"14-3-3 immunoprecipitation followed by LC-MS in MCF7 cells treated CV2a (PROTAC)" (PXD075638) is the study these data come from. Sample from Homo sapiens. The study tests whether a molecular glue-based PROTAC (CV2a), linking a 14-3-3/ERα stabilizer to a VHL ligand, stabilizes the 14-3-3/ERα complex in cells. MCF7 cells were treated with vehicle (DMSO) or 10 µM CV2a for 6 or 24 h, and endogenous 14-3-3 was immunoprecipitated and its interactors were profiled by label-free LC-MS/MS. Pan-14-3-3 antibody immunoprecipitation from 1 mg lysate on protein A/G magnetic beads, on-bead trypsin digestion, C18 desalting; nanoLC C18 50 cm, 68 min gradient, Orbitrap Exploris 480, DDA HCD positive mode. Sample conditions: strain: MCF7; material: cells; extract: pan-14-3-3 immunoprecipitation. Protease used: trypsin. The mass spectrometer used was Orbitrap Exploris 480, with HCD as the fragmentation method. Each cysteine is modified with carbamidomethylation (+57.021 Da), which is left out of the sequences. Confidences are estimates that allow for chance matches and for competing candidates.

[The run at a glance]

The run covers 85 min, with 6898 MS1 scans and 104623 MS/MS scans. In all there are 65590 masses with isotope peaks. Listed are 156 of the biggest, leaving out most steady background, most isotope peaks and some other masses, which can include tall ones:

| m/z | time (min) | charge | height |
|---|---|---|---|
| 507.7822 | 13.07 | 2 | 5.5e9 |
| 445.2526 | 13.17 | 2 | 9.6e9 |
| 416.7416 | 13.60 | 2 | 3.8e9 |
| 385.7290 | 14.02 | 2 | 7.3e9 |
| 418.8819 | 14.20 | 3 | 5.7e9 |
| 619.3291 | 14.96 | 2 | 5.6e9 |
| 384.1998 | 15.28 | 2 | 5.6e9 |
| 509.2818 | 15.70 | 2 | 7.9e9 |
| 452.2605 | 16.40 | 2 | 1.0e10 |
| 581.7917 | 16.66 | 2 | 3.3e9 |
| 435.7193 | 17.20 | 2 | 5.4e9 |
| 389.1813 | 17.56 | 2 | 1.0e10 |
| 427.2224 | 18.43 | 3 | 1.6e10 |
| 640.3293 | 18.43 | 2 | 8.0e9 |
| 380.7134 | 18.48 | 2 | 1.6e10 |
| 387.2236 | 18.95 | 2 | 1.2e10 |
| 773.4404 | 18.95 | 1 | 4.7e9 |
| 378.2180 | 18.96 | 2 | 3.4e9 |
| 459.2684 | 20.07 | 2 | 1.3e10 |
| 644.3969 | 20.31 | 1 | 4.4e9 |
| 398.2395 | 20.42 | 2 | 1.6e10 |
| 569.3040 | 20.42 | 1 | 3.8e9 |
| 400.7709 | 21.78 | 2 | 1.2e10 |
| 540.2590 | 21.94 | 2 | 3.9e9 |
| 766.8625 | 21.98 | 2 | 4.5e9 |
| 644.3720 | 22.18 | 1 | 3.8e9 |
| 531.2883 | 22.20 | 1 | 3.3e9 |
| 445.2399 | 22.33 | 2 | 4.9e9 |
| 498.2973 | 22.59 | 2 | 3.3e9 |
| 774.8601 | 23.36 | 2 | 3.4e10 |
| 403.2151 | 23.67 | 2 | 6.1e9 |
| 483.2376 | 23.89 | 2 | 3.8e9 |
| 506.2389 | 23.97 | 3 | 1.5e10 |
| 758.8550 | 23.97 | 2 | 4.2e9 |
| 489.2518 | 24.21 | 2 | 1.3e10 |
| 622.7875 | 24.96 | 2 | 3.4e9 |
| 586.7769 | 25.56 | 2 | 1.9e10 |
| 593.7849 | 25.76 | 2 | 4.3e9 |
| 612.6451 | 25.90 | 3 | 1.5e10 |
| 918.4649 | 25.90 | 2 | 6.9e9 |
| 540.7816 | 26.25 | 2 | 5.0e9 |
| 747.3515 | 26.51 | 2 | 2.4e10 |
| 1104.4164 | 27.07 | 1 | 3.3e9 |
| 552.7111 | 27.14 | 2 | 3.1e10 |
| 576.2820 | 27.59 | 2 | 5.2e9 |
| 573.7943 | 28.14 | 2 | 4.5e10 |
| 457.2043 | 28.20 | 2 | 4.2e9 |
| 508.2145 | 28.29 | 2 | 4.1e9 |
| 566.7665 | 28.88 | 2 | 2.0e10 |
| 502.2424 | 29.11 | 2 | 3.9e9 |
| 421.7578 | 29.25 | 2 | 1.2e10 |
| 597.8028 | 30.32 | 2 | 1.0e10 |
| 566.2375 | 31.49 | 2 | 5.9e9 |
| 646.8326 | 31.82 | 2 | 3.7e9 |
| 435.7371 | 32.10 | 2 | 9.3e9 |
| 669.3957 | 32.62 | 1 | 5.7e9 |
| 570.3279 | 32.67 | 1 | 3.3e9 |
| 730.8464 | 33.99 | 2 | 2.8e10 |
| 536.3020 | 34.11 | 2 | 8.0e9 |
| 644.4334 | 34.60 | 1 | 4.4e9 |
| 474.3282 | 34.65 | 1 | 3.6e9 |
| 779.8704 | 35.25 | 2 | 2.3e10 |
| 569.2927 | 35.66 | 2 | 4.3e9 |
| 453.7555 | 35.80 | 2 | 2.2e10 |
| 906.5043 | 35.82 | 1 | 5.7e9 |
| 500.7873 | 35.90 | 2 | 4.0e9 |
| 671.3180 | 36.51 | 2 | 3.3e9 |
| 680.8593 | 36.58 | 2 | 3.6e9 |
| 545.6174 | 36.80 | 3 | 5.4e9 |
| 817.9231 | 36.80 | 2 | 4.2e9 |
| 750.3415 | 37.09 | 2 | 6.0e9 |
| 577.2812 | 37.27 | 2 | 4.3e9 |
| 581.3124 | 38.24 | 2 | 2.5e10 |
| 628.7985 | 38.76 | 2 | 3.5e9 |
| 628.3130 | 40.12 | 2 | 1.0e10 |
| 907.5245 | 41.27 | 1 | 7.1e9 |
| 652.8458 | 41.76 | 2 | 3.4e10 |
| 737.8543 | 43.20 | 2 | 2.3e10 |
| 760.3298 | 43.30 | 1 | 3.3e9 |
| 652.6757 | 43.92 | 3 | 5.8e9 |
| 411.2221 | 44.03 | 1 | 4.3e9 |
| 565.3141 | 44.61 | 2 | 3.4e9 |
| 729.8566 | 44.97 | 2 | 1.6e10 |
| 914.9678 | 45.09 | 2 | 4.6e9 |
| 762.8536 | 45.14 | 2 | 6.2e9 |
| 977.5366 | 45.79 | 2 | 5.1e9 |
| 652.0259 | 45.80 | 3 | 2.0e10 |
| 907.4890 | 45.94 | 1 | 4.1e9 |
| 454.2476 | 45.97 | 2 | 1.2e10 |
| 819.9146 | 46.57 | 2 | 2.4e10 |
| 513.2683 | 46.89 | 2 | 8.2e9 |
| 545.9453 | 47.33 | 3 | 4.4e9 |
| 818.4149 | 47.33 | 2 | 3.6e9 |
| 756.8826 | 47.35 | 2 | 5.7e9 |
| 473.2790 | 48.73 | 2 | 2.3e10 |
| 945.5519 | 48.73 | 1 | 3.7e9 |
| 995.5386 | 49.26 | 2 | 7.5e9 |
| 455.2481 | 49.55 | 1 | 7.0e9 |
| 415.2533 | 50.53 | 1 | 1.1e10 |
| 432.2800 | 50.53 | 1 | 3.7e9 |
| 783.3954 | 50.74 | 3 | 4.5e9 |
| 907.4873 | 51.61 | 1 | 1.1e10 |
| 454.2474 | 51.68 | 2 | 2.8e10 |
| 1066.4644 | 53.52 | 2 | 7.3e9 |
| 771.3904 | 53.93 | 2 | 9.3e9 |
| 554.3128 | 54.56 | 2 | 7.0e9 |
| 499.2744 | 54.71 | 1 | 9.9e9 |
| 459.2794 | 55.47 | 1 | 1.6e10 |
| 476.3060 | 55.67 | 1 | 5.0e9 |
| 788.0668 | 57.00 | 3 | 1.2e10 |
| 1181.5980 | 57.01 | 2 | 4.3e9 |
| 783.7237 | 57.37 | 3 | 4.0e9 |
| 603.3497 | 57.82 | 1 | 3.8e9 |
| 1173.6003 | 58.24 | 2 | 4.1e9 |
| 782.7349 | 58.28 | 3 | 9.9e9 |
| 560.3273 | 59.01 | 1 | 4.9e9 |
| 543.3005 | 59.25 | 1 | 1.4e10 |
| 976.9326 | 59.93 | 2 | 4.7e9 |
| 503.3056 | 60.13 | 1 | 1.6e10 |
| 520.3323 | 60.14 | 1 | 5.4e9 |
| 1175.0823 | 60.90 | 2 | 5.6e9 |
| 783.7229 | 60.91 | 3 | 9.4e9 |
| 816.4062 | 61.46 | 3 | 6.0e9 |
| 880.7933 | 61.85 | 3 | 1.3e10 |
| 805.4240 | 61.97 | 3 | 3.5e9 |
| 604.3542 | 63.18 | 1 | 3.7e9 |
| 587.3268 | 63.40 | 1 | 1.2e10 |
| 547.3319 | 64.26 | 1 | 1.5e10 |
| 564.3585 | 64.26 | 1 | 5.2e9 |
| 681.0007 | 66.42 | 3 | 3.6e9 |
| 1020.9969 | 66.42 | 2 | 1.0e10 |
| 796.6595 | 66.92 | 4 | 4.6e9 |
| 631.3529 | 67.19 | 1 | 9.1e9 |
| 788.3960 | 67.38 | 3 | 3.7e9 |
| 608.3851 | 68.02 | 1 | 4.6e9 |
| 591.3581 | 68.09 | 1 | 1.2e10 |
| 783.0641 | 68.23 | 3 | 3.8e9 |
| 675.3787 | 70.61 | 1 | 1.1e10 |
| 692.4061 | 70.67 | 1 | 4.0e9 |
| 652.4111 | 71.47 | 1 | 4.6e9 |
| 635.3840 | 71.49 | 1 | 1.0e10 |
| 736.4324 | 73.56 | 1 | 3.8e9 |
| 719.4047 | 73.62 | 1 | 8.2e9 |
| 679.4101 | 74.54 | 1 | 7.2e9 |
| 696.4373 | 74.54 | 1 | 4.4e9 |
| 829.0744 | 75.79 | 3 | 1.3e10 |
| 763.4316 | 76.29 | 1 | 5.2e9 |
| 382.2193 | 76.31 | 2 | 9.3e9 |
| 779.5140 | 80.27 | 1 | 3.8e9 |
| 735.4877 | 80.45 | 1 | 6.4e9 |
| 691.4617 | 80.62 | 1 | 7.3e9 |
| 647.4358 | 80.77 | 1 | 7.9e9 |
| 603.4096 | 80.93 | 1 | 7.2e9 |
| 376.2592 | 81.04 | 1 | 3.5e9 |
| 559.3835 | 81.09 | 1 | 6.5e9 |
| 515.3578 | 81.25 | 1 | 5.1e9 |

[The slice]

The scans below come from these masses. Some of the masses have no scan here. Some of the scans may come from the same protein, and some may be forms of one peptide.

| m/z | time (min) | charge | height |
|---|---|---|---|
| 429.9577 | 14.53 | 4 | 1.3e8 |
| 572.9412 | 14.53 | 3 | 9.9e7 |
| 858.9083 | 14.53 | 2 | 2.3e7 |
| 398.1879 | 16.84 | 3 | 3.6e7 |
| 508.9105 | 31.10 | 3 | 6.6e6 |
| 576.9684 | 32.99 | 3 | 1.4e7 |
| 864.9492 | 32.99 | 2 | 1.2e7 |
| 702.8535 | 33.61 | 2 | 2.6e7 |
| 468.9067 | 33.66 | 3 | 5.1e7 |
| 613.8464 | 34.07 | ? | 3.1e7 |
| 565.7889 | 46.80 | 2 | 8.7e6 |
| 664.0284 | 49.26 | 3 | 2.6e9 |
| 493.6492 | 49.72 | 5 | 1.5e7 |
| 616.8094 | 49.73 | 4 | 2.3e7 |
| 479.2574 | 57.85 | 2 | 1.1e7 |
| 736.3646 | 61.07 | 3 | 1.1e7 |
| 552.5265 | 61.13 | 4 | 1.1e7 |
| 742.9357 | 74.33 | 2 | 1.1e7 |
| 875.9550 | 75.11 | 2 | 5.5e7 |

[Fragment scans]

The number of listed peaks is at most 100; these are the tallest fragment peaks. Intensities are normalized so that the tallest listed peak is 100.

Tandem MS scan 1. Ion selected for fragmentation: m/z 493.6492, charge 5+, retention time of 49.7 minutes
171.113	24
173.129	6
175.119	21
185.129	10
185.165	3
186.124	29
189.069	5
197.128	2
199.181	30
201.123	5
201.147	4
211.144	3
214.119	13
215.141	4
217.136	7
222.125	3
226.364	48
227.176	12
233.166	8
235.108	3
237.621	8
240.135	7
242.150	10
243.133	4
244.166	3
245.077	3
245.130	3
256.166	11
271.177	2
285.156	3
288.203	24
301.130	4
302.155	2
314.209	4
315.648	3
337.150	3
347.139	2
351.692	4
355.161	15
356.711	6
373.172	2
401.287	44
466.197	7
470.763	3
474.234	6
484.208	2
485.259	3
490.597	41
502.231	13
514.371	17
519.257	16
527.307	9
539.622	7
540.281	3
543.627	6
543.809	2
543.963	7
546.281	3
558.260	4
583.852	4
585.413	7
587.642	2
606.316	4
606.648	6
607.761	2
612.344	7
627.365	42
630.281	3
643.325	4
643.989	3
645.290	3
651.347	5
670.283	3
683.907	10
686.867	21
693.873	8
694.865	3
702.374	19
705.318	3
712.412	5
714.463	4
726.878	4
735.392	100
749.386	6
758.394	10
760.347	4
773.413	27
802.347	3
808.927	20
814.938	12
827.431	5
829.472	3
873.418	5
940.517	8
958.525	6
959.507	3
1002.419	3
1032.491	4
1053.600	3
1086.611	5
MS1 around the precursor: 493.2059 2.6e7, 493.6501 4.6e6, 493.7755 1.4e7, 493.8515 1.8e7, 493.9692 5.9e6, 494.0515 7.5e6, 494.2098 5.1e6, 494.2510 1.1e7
Ion assignments: 175.119 y1 +R; 288.203 y2 +I; 401.287 y3 +L; 201.147 y3²⁺; 514.371 y4 +L; 585.413 y5 +A; 714.463 y6 +E; 829.472 y7 +D; 958.525 y8 +E; 1086.611 y9 +K; 543.809 y9²⁺; 612.344 y10²⁺ +H; 693.873 y11²⁺ +Y; 758.394 y12²⁺ +E; 814.938 y13²⁺ +L; 543.627 y13³⁺; 606.316 y15³⁺ +GM; 373.172 b3 +EKD; 705.318 b6 +FQG; 1032.491 b17²⁺; 271.177 y2-NH3; 940.517 y8-H2O; 470.763 y8-H2O²⁺; 749.386 y12-H2O²⁺; 240.135 b2-H2O; 355.161 b3-H2O; 502.231 b4-H2O; 630.281 b5-H2O; 315.648 b5-H2O²⁺; 302.155 internal GML; 519.257 internal KDFQ; 543.963 y13³⁺ 13C; 606.648 y15³⁺ 13C
Best hit: EKDFQGMLEYHKEDEALLIR (confidence 99%)
Protein: Unconventional myosin-Vb (MYO5B, Q9ULV0)

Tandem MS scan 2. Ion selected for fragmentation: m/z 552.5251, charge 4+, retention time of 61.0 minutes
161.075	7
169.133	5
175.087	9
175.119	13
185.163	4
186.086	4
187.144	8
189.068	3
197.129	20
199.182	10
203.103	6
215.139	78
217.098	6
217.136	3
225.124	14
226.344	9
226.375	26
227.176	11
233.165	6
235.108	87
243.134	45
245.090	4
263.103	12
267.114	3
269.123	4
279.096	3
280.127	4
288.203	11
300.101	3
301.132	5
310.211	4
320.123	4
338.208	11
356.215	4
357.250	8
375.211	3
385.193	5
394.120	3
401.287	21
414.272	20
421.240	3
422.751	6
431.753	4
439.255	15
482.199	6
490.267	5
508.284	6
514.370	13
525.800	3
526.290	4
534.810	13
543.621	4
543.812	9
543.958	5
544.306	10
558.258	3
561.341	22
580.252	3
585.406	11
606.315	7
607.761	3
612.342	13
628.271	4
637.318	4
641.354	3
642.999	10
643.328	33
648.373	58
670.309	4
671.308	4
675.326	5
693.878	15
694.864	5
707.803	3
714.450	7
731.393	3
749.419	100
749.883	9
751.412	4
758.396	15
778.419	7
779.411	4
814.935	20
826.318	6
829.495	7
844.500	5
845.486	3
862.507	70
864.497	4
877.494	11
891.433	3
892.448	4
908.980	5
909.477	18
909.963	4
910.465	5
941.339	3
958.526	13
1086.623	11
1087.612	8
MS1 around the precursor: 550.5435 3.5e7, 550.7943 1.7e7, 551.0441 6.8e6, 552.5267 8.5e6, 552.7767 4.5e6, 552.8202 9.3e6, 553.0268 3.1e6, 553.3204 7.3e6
Against scan 1, the neutral mass is about 257.14 Da lighter. The peaks in common include scan 1's y9, y9²⁺, y10²⁺, y11²⁺, y12²⁺, y13²⁺, y13³⁺ and y15³⁺.
Ion assignments: 175.119 y1 +R; 288.203 y2 +I; 401.287 y3 +L; 514.370 y4 +L; 585.406 y5 +A; 714.450 y6 +E; 958.526 y8 +ED; 1086.623 y9 +K; 543.812 y9²⁺; 612.342 y10²⁺ +H; 693.878 y11²⁺ +Y; 758.396 y12²⁺ +E; 814.935 y13²⁺ +L; 543.621 y13³⁺; 606.315 y15³⁺ +GM; 263.103 b2 +DF; 534.810 y9-H2O²⁺; 749.883 y12-NH3²⁺; 245.090 b2-H2O; 235.108 a2; 543.958 y13³⁺ 13C
Best hit: DFQGMLEYHKEDEALLIR (confidence 99%)
Protein: Unconventional myosin-Vb (MYO5B, Q9ULV0)
Probably mixed in: ELLTSFGPLK [z=2] - 243.134 b2; 356.215 b3; 357.250 y3; 414.272 y4; 561.341 y5; 648.373 y6; 749.419 y7; 862.507 y8

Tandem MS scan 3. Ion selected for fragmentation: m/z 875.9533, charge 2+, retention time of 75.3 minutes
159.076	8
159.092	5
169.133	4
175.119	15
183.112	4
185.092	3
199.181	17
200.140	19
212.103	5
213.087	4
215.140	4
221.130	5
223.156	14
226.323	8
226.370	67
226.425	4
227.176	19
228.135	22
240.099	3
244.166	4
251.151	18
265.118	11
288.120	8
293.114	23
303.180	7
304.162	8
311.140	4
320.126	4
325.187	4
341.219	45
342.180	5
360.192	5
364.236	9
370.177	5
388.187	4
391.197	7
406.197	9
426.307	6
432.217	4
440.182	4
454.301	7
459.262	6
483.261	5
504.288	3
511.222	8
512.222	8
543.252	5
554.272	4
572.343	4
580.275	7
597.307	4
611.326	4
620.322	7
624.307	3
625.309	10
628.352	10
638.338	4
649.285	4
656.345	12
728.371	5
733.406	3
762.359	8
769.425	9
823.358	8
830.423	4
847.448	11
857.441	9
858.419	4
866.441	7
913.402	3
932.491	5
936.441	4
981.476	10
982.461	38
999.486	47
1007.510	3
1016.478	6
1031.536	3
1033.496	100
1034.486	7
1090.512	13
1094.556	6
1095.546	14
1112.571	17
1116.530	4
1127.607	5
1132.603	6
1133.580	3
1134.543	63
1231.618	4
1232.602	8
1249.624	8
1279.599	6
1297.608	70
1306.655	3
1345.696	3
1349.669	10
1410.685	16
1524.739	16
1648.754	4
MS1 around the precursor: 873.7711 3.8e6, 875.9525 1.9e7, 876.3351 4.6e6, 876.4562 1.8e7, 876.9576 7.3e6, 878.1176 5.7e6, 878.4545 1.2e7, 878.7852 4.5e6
Ion assignments: 175.119 y1 +R; 304.162 y2 +E; 580.275 y4 +FE; 823.358 y6 +NE; 936.441 y7 +L; 1033.496 y8 +P; 1134.543 y9 +T; 1297.608 y10 +Y; 1410.685 y11 +L; 1524.739 y12 +N; 227.176 b2 +IL; 341.219 b3 +N; 454.301 b4 +L; 1016.478 y8-NH3; 1116.530 y9-H2O; 1279.599 y10-H2O; 199.181 a2; 426.307 a4; 325.187 internal PLN; 391.197 internal NLY
Best hit: ILNLYTPLNEFEER (confidence 99%)
Protein: Unconventional myosin-Vb (MYO5B, Q9ULV0)

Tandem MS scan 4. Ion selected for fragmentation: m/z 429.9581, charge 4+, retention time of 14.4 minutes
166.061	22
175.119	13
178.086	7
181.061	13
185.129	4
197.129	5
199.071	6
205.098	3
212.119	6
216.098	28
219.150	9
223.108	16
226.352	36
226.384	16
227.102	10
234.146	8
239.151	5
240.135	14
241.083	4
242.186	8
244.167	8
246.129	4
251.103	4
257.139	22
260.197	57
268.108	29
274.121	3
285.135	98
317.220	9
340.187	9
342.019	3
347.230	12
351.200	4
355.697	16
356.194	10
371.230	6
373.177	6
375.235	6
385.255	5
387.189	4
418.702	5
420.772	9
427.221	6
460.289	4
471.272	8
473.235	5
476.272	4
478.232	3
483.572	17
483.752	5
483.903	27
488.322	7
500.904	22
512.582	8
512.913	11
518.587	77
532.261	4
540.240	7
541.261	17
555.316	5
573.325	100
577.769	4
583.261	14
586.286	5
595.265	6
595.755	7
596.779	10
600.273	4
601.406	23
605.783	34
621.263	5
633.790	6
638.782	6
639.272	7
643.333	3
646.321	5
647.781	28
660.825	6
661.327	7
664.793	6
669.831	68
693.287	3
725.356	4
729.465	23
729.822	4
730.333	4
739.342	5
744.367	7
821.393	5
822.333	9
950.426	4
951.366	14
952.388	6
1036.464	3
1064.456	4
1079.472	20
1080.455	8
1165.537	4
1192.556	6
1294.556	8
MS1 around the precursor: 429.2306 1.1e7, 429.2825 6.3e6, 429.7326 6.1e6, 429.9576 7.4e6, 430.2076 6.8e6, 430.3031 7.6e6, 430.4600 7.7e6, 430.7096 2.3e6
Ion assignments: 260.197 y2 +IK; 483.752 y7²⁺; 541.261 y8²⁺ +D; 605.783 y9²⁺ +E; 669.831 y10²⁺ +K; 518.587 y12³⁺ +SQ; 251.103 b2 +YS; 600.273 b9²⁺; 664.793 b10²⁺ +E; 242.186 y2-H2O; 371.230 y3-H2O; 532.261 y8-H2O²⁺; 1192.556 y9-H2O; 596.779 y9-H2O²⁺; 660.825 y10-H2O²⁺; 223.108 a2; 473.235 internal SQKE; 661.327 y10-H2O²⁺ 13C
Best hit: YSQKEDRYEEEIK (confidence 99%)
Protein: Tropomyosin alpha-1 chain (TPM1, P09493)
Probably mixed in: KQLITVR [z=2] - 175.119 y1; 375.235 y3; 488.322 y4; 601.406 y5; 729.465 y6

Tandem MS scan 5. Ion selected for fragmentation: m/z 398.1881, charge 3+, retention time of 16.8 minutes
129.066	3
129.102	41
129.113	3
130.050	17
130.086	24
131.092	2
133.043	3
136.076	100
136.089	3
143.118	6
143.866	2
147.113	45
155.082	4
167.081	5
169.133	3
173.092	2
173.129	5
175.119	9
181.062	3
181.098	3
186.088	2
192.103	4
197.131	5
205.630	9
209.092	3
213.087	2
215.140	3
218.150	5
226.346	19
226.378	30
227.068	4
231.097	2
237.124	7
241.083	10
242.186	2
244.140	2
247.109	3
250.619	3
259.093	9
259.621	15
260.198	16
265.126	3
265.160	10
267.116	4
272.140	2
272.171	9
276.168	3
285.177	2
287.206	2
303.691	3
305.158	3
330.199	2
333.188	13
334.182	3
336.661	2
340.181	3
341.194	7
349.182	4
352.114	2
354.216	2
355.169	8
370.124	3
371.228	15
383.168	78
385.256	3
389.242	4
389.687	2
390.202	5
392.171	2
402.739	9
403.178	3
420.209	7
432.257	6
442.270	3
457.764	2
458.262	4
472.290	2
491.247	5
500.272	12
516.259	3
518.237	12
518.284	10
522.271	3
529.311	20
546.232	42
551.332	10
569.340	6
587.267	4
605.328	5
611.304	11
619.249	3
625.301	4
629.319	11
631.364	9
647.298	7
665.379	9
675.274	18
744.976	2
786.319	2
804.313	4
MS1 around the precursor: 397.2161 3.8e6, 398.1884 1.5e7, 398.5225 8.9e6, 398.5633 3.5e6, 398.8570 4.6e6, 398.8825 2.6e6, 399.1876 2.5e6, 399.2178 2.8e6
Ion assignments: 147.113 y1 +K; 260.198 y2 +I; 389.242 y3 +E; 518.284 y4 +E; 629.319 y5 +E(-h2o); 675.274 b5; 804.313 b6 +E; 129.102 y1-H2O; 130.086 y1-NH3; 242.186 y2-H2O; 371.228 y3-H2O; 500.272 y4-H2O; 611.304 y5-H2O; 227.068 b2-H2O; 383.168 b3-H2O; 546.232 b4-H2O; 786.319 b6-H2O; 213.087 internal E(-h2o)E-CO; 231.097 internal EE-CO; 241.083 internal E(-h2o)E; 259.093 internal EE; 352.114 internal E(-h2o)EE-H2O; 370.124 internal E(-h2o)EE; 129.113 R immonium; 136.076 Y immonium; 131.092 y1-NH3 13C
Best hit: EDRYE(-h2o)EEIK (confidence 85%)
Protein: Tropomyosin alpha-1 chain (TPM1, P09493)

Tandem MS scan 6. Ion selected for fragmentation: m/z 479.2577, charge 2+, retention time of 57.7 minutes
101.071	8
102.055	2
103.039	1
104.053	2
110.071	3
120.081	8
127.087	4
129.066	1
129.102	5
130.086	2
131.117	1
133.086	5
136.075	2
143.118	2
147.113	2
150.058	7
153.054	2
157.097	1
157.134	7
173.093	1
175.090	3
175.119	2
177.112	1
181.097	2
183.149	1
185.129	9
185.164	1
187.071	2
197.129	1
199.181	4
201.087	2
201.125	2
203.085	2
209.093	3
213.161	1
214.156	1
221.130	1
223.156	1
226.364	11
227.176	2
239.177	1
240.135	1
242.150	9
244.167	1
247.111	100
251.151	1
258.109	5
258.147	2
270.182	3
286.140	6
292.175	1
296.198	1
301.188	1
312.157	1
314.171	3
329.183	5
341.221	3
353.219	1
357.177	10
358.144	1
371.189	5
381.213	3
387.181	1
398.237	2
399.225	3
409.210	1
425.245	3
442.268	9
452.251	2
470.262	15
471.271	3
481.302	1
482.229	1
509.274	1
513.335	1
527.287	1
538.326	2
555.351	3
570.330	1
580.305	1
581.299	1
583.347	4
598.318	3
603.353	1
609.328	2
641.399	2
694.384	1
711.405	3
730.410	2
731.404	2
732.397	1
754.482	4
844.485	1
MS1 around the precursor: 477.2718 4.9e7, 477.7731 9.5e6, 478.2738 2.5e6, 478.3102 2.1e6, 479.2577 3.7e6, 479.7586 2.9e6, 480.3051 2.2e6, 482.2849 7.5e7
Ion assignments: 150.058 y1 +M; 247.111 y2 +P; 185.129 b2 +IA; 314.171 b3 +E; 371.189 b4 +G; 470.262 b5 +V; 583.347 b6 +L; 711.405 b7 +Q; 358.144 y3-NH3; 452.251 b5-H2O; 694.384 b7-NH3; 157.134 a2; 442.268 a5; 555.351 a6; 129.102 internal GV-CO; 157.097 internal GV; 173.093 internal AE-CO; 185.164 internal VL-CO; 187.071 internal EG; 201.087 internal AE; 213.161 internal VL; 214.156 internal LQ-CO; 242.150 internal LQ; 258.109 internal AEG; 270.182 internal GVL; 286.140 internal EGV; 341.221 internal VLQ; 357.177 internal AEGV; 399.225 internal EGVL; 101.071 Q immonium; 102.055 E immonium; 104.053 M immonium
Best hit: IAEGVLQPM (confidence 99%)
Protein: Unconventional myosin-Vb (MYO5B, Q9ULV0)

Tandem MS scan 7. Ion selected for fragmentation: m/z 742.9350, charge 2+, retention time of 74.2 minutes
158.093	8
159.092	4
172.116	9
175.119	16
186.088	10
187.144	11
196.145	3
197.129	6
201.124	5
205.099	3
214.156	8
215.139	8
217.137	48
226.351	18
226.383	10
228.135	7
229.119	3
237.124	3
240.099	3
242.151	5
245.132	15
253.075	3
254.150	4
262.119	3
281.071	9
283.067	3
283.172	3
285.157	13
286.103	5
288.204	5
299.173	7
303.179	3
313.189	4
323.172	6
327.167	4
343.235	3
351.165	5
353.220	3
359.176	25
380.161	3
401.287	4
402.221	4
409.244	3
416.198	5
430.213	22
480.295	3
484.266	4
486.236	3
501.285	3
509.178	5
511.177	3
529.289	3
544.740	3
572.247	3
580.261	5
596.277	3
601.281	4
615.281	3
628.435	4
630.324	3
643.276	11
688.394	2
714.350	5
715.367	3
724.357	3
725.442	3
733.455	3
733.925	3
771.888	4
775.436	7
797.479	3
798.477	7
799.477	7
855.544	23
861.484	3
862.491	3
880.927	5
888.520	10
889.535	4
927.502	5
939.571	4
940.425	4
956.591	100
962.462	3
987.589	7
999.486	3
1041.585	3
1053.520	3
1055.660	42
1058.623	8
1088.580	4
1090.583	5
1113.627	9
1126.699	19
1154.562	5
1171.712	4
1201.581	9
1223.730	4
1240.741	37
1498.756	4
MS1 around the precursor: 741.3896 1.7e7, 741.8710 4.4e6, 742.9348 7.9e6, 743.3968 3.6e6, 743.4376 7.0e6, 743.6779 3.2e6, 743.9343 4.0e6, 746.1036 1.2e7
Ion assignments: 175.119 y1 +R; 288.204 y2 +L; 401.287 y3 +L; 855.544 y7; 956.591 y8 +T; 1055.660 y9 +V; 1126.699 y10 +A; 1240.741 y11 +N; 245.132 b2 +MI; 359.176 b3 +N; 430.213 b4 +A; 630.324 b6 +VT; 158.093 y1-NH3; 939.571 y8-NH3; 217.137 a2; 733.925 precursor-H2O²⁺; 186.088 internal NA; 187.144 internal TL-CO; 197.129 internal TL-H2O; 201.124 internal VT; 215.139 internal TL; 228.135 internal IN; 285.157 internal NAV; 299.173 internal INA
Best hit: MINAVTLNNLLLR (confidence 99%)
Protein: Unconventional myosin-Vb (MYO5B, Q9ULV0)

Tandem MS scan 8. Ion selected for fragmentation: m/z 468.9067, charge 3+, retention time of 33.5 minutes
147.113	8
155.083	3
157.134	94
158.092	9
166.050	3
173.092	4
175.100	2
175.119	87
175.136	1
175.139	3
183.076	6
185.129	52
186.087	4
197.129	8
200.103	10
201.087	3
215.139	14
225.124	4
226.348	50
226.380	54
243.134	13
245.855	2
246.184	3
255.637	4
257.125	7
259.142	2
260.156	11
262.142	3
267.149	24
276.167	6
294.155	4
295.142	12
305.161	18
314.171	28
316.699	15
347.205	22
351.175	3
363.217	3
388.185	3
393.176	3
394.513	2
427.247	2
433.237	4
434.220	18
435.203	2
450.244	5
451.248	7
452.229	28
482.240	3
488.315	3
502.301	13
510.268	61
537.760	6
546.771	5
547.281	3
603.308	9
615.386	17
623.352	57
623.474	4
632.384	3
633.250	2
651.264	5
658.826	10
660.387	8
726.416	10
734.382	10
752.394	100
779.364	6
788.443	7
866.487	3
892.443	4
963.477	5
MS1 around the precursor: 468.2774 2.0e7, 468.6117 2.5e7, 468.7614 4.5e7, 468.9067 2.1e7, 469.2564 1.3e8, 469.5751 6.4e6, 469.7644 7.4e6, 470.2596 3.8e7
Ion assignments: 147.113 y1 +K; 262.142 y2 +D; 393.176 y3 +M; 651.264 y5 +EE; 779.364 y6 +K; 892.443 y7 +L; 963.477 y8 +A; 482.240 y8²⁺; 546.771 y9²⁺ +E; 603.308 y10²⁺ +L; 200.103 b2 +AQ; 633.250 y5-H2O; 537.760 y9-H2O²⁺; 658.826 y11-NH3²⁺; 183.076 b2-NH3; 433.237 b8-H2O²⁺
Best hit: AQLEALKEEMDK (confidence 90%)
Protein: Unconventional myosin-Vb (MYO5B, Q9ULV0)
Probably mixed in: VGHVGPLQIGQAVK [z=3] - 294.155 b3; 450.244 b5; 502.301 y5; 615.386 y6; 660.387 b7; 788.443 b8

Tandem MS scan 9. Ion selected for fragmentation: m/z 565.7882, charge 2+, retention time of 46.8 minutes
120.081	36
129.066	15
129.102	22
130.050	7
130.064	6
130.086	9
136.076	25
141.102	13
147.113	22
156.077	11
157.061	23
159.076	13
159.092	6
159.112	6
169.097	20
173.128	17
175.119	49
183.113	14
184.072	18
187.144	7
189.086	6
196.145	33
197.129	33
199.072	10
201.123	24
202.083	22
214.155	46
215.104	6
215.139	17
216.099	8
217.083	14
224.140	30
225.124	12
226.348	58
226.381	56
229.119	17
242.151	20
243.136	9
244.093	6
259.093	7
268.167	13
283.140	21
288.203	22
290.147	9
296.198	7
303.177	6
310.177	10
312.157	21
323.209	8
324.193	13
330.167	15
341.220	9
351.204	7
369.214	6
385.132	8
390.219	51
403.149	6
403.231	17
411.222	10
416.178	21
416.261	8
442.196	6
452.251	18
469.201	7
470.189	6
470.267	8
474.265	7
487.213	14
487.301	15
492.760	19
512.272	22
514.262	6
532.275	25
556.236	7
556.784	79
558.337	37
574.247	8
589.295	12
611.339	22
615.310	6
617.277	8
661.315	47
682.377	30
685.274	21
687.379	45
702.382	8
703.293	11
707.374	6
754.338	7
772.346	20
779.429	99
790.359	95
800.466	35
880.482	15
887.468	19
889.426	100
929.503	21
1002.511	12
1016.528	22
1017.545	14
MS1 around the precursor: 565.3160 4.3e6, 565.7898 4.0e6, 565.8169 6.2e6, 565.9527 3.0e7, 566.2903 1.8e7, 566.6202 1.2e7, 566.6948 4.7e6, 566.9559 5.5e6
Ion assignments: 175.119 y1 +R; 290.147 y2 +D; 403.231 y3 +L; 532.275 y4 +E; 661.315 y5 +E; 790.359 y6 +E; 889.426 y7 +V; 1002.511 y8 +L; 242.151 b2 +QL; 341.220 b3 +V; 470.267 b4 +E; 514.262 y4-H2O; 772.346 y6-H2O; 492.760 y8-H2O²⁺; 224.140 b2-H2O; 225.124 b2-NH3; 323.209 b3-H2O; 324.193 b3-NH3; 452.251 b4-H2O; 214.155 a2; 556.784 precursor-H2O²⁺
Best hit: QLVEEELDR (confidence 99%)
Protein: Tropomyosin alpha-1 chain (TPM1, P09493) (or a close relative)

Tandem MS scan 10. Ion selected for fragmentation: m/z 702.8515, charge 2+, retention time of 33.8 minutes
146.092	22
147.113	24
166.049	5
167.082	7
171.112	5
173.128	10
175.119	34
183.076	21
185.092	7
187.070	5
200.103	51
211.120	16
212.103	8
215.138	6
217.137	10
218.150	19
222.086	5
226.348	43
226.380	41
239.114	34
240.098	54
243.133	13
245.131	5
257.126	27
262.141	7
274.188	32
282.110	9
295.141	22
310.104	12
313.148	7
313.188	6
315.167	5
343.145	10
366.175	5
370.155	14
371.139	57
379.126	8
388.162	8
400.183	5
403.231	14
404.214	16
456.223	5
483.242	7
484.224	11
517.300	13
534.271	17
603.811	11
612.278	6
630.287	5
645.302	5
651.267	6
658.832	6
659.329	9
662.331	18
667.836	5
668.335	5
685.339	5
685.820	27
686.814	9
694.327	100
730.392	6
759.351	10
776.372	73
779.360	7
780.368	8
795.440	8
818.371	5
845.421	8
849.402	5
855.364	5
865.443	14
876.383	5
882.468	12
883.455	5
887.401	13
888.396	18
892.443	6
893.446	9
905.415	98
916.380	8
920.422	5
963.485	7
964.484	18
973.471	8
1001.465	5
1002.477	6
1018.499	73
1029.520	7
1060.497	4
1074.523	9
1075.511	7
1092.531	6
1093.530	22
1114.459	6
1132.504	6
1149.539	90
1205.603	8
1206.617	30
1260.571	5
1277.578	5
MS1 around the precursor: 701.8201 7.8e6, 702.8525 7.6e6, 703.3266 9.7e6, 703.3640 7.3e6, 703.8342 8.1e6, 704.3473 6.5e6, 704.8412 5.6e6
The same neutral mass as scan 8, at another charge and at about the same time. Shared peaks include that scan's b2, y1, y2, y5, y6, y7 and y8.
Ion assignments: 147.113 y1 +K; 262.141 y2 +D; 651.267 y5 +EEM; 779.360 y6 +K; 892.443 y7 +L; 963.485 y8 +A; 1092.531 y9 +E; 1205.603 y10 +L; 200.103 b2 +AQ; 313.188 b3 +L; 1074.523 y9-H2O; 1075.511 y9-NH3; 658.832 y11-NH3²⁺; 183.076 b2-NH3; 659.329 y11-NH3²⁺ 13C
Best hit: AQLEALKEEMDK (confidence 90%)
Protein: Unconventional myosin-Vb (MYO5B, Q9ULV0)
Probably mixed in: QQMLENQMEVR [z=2] - 175.119 y1; 257.126 b2; 274.188 y2; 388.162 b3; 403.231 y3; 534.271 y4; 662.331 y5; 776.372 y6; 905.415 y7; 1018.499 y8; 1149.539 y9

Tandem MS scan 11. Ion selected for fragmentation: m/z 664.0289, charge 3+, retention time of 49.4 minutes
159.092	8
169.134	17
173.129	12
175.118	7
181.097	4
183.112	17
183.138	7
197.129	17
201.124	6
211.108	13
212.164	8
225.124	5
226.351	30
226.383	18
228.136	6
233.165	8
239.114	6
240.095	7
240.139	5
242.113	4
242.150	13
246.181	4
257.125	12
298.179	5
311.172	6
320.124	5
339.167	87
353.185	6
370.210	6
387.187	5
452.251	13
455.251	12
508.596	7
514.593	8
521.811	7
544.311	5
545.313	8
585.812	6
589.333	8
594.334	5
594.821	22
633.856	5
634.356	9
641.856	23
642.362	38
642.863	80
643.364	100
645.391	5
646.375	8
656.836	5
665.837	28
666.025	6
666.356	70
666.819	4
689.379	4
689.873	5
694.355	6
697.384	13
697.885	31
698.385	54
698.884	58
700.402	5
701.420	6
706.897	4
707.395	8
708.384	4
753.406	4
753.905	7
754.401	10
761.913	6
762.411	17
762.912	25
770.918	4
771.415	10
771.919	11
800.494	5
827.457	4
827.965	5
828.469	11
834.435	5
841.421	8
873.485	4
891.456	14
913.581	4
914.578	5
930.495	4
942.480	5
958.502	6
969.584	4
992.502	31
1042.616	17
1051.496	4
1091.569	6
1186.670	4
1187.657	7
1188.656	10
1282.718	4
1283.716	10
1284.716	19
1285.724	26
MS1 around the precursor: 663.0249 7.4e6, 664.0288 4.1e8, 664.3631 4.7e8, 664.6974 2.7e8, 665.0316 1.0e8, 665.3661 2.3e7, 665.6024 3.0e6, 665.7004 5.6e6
Ion assignments: nothing assigned
Best hit: unknown

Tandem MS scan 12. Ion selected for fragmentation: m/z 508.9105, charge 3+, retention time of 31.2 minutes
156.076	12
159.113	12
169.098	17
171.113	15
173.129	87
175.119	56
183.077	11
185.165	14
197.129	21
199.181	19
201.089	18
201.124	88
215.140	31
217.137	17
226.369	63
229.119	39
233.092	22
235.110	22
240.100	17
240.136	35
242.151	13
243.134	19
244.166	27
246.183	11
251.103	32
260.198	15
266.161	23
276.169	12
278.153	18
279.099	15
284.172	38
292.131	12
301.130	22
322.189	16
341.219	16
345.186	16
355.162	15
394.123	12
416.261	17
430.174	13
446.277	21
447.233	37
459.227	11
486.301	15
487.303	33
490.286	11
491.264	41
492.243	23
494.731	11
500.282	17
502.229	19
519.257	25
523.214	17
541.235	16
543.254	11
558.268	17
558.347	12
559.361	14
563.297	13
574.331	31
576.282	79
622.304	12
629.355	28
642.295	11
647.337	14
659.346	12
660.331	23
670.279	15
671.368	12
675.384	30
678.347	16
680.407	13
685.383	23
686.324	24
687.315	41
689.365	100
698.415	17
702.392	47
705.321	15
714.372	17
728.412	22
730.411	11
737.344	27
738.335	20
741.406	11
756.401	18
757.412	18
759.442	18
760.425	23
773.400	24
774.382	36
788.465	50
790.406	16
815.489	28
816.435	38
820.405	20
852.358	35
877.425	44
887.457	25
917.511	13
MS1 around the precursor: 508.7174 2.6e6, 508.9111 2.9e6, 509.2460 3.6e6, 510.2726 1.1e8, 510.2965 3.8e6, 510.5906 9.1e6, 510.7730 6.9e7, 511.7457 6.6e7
Ion assignments: 284.172 y2 +HK; 447.233 y3 +Y; 576.282 y4 +E; 689.365 y5 +L; 345.186 y5²⁺; 820.405 y6 +M; 877.425 y7 +G; 705.321 b6; 266.161 y2-H2O; 558.268 y4-H2O; 494.731 y8-NH3²⁺; 240.136 b2-H2O; 355.162 b3-H2O; 502.229 b4-H2O; 687.315 b6-H2O; 430.174 internal EYH; 519.257 internal KDFQ; 543.254 internal LEYH
Best hit: EKDFQGMLEYHK (confidence 99%)
Protein: Unconventional myosin-Vb (MYO5B, Q9ULV0)
Probably mixed in: YDDMAAAMK [z=2] - 278.153 y2; 279.099 b2; 394.123 b3; 491.264 y5; 622.304 y6; 852.358 y8

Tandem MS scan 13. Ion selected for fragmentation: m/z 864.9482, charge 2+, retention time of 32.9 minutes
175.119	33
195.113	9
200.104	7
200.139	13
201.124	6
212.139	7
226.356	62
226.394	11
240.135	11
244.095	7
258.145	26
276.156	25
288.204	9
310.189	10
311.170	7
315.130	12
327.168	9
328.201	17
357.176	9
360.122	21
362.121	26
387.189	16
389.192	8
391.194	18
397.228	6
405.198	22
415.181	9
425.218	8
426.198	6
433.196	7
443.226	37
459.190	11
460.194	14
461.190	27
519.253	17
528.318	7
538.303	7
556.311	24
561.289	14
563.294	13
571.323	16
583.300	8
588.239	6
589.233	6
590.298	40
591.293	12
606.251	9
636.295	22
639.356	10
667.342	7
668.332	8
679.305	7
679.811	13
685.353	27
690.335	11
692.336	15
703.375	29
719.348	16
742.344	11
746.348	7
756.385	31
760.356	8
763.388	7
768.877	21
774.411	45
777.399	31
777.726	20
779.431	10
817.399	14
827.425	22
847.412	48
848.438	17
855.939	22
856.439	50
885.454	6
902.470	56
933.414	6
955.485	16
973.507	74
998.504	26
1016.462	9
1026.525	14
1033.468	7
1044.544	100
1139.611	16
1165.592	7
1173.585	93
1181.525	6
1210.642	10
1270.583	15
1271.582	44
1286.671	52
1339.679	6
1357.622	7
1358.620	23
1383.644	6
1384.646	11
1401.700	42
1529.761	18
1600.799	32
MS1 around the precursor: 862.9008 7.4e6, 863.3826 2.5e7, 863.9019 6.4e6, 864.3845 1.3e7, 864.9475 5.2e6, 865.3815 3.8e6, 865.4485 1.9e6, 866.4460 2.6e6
Ion assignments: 175.119 y1 +R; 391.194 y3 +SE; 519.253 y4 +Q; 703.375 y6 +LA; 774.411 y7 +A; 902.470 y8 +Q; 973.507 y9 +A; 1044.544 y10 +A; 1173.585 y11 +E; 1286.671 y12 +L; 1401.700 y13 +D; 1529.761 y14 +Q; 1600.799 y15 +A; 200.139 b2 +KA; 328.201 b3 +Q; 443.226 b4 +D; 556.311 b5 +L; 685.353 b6 +E; 756.385 b7 +A; 827.425 b8 +A; 955.485 b9 +Q; 1026.525 b10 +A; 1139.611 b11 +L; 1210.642 b12 +A; 310.189 b3-H2O; 311.170 b3-NH3; 425.218 b4-H2O; 426.198 b4-NH3; 538.303 b5-H2O; 667.342 b6-H2O; 668.332 b6-NH3; 528.318 a5; 855.939 precursor-H2O²⁺; 856.439 precursor-NH3²⁺; 200.104 internal AQ; 244.095 internal QD; 315.130 internal AQD; 357.176 internal QDL
Best hit: KAQDLEAAQALAQSER (confidence 99%)
Protein: Unconventional myosin-Vb (MYO5B, Q9ULV0)

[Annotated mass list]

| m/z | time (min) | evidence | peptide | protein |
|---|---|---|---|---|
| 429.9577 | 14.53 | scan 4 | YSQKEDRYEEEIK | TPM1 |
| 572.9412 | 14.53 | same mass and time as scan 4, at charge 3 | YSQKEDRYEEEIK | TPM1 |
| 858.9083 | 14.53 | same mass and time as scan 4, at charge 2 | YSQKEDRYEEEIK | TPM1 |
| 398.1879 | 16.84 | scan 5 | EDRYE(-h2o)EEIK | TPM1 |
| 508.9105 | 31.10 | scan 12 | EKDFQGMLEYHK | MYO5B |
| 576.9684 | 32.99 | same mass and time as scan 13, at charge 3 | KAQDLEAAQALAQSER | MYO5B |
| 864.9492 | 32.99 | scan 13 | KAQDLEAAQALAQSER | MYO5B |
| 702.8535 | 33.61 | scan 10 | AQLEALKEEMDK | MYO5B |
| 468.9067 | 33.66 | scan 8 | AQLEALKEEMDK | MYO5B |
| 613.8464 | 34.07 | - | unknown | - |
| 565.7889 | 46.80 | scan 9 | QLVEEELDR | TPM1 (or a close relative) |
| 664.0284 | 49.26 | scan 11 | unknown | - |
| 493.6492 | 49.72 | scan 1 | EKDFQGMLEYHKEDEALLIR | MYO5B |
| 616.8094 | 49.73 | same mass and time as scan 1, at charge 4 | EKDFQGMLEYHKEDEALLIR | MYO5B |
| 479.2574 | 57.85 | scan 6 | IAEGVLQPM | MYO5B |
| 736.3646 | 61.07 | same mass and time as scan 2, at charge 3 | DFQGMLEYHKEDEALLIR | MYO5B |
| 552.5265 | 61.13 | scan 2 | DFQGMLEYHKEDEALLIR | MYO5B |
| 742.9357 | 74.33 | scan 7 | MINAVTLNNLLLR | MYO5B |
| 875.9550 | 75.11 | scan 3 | ILNLYTPLNEFEER | MYO5B |

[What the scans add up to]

- Scans 1, 2, 3, 6, 7, 8, 10, 12 and 13: 8 peptides of Unconventional myosin-Vb (MYO5B, Q9ULV0). These scans cover residues 1363-1374, 1433-1448, 1463-1482, 1608-1616, 1688-1700 and 1775-1788 of its 1848 residues.
- Scans 4, 5 and 9: 3 peptides of Tropomyosin alpha-1 chain (TPM1, P09493). These scans cover residues 93-101 and 214-226 of its 284 residues. 1 of the peptides could also come from a close relative.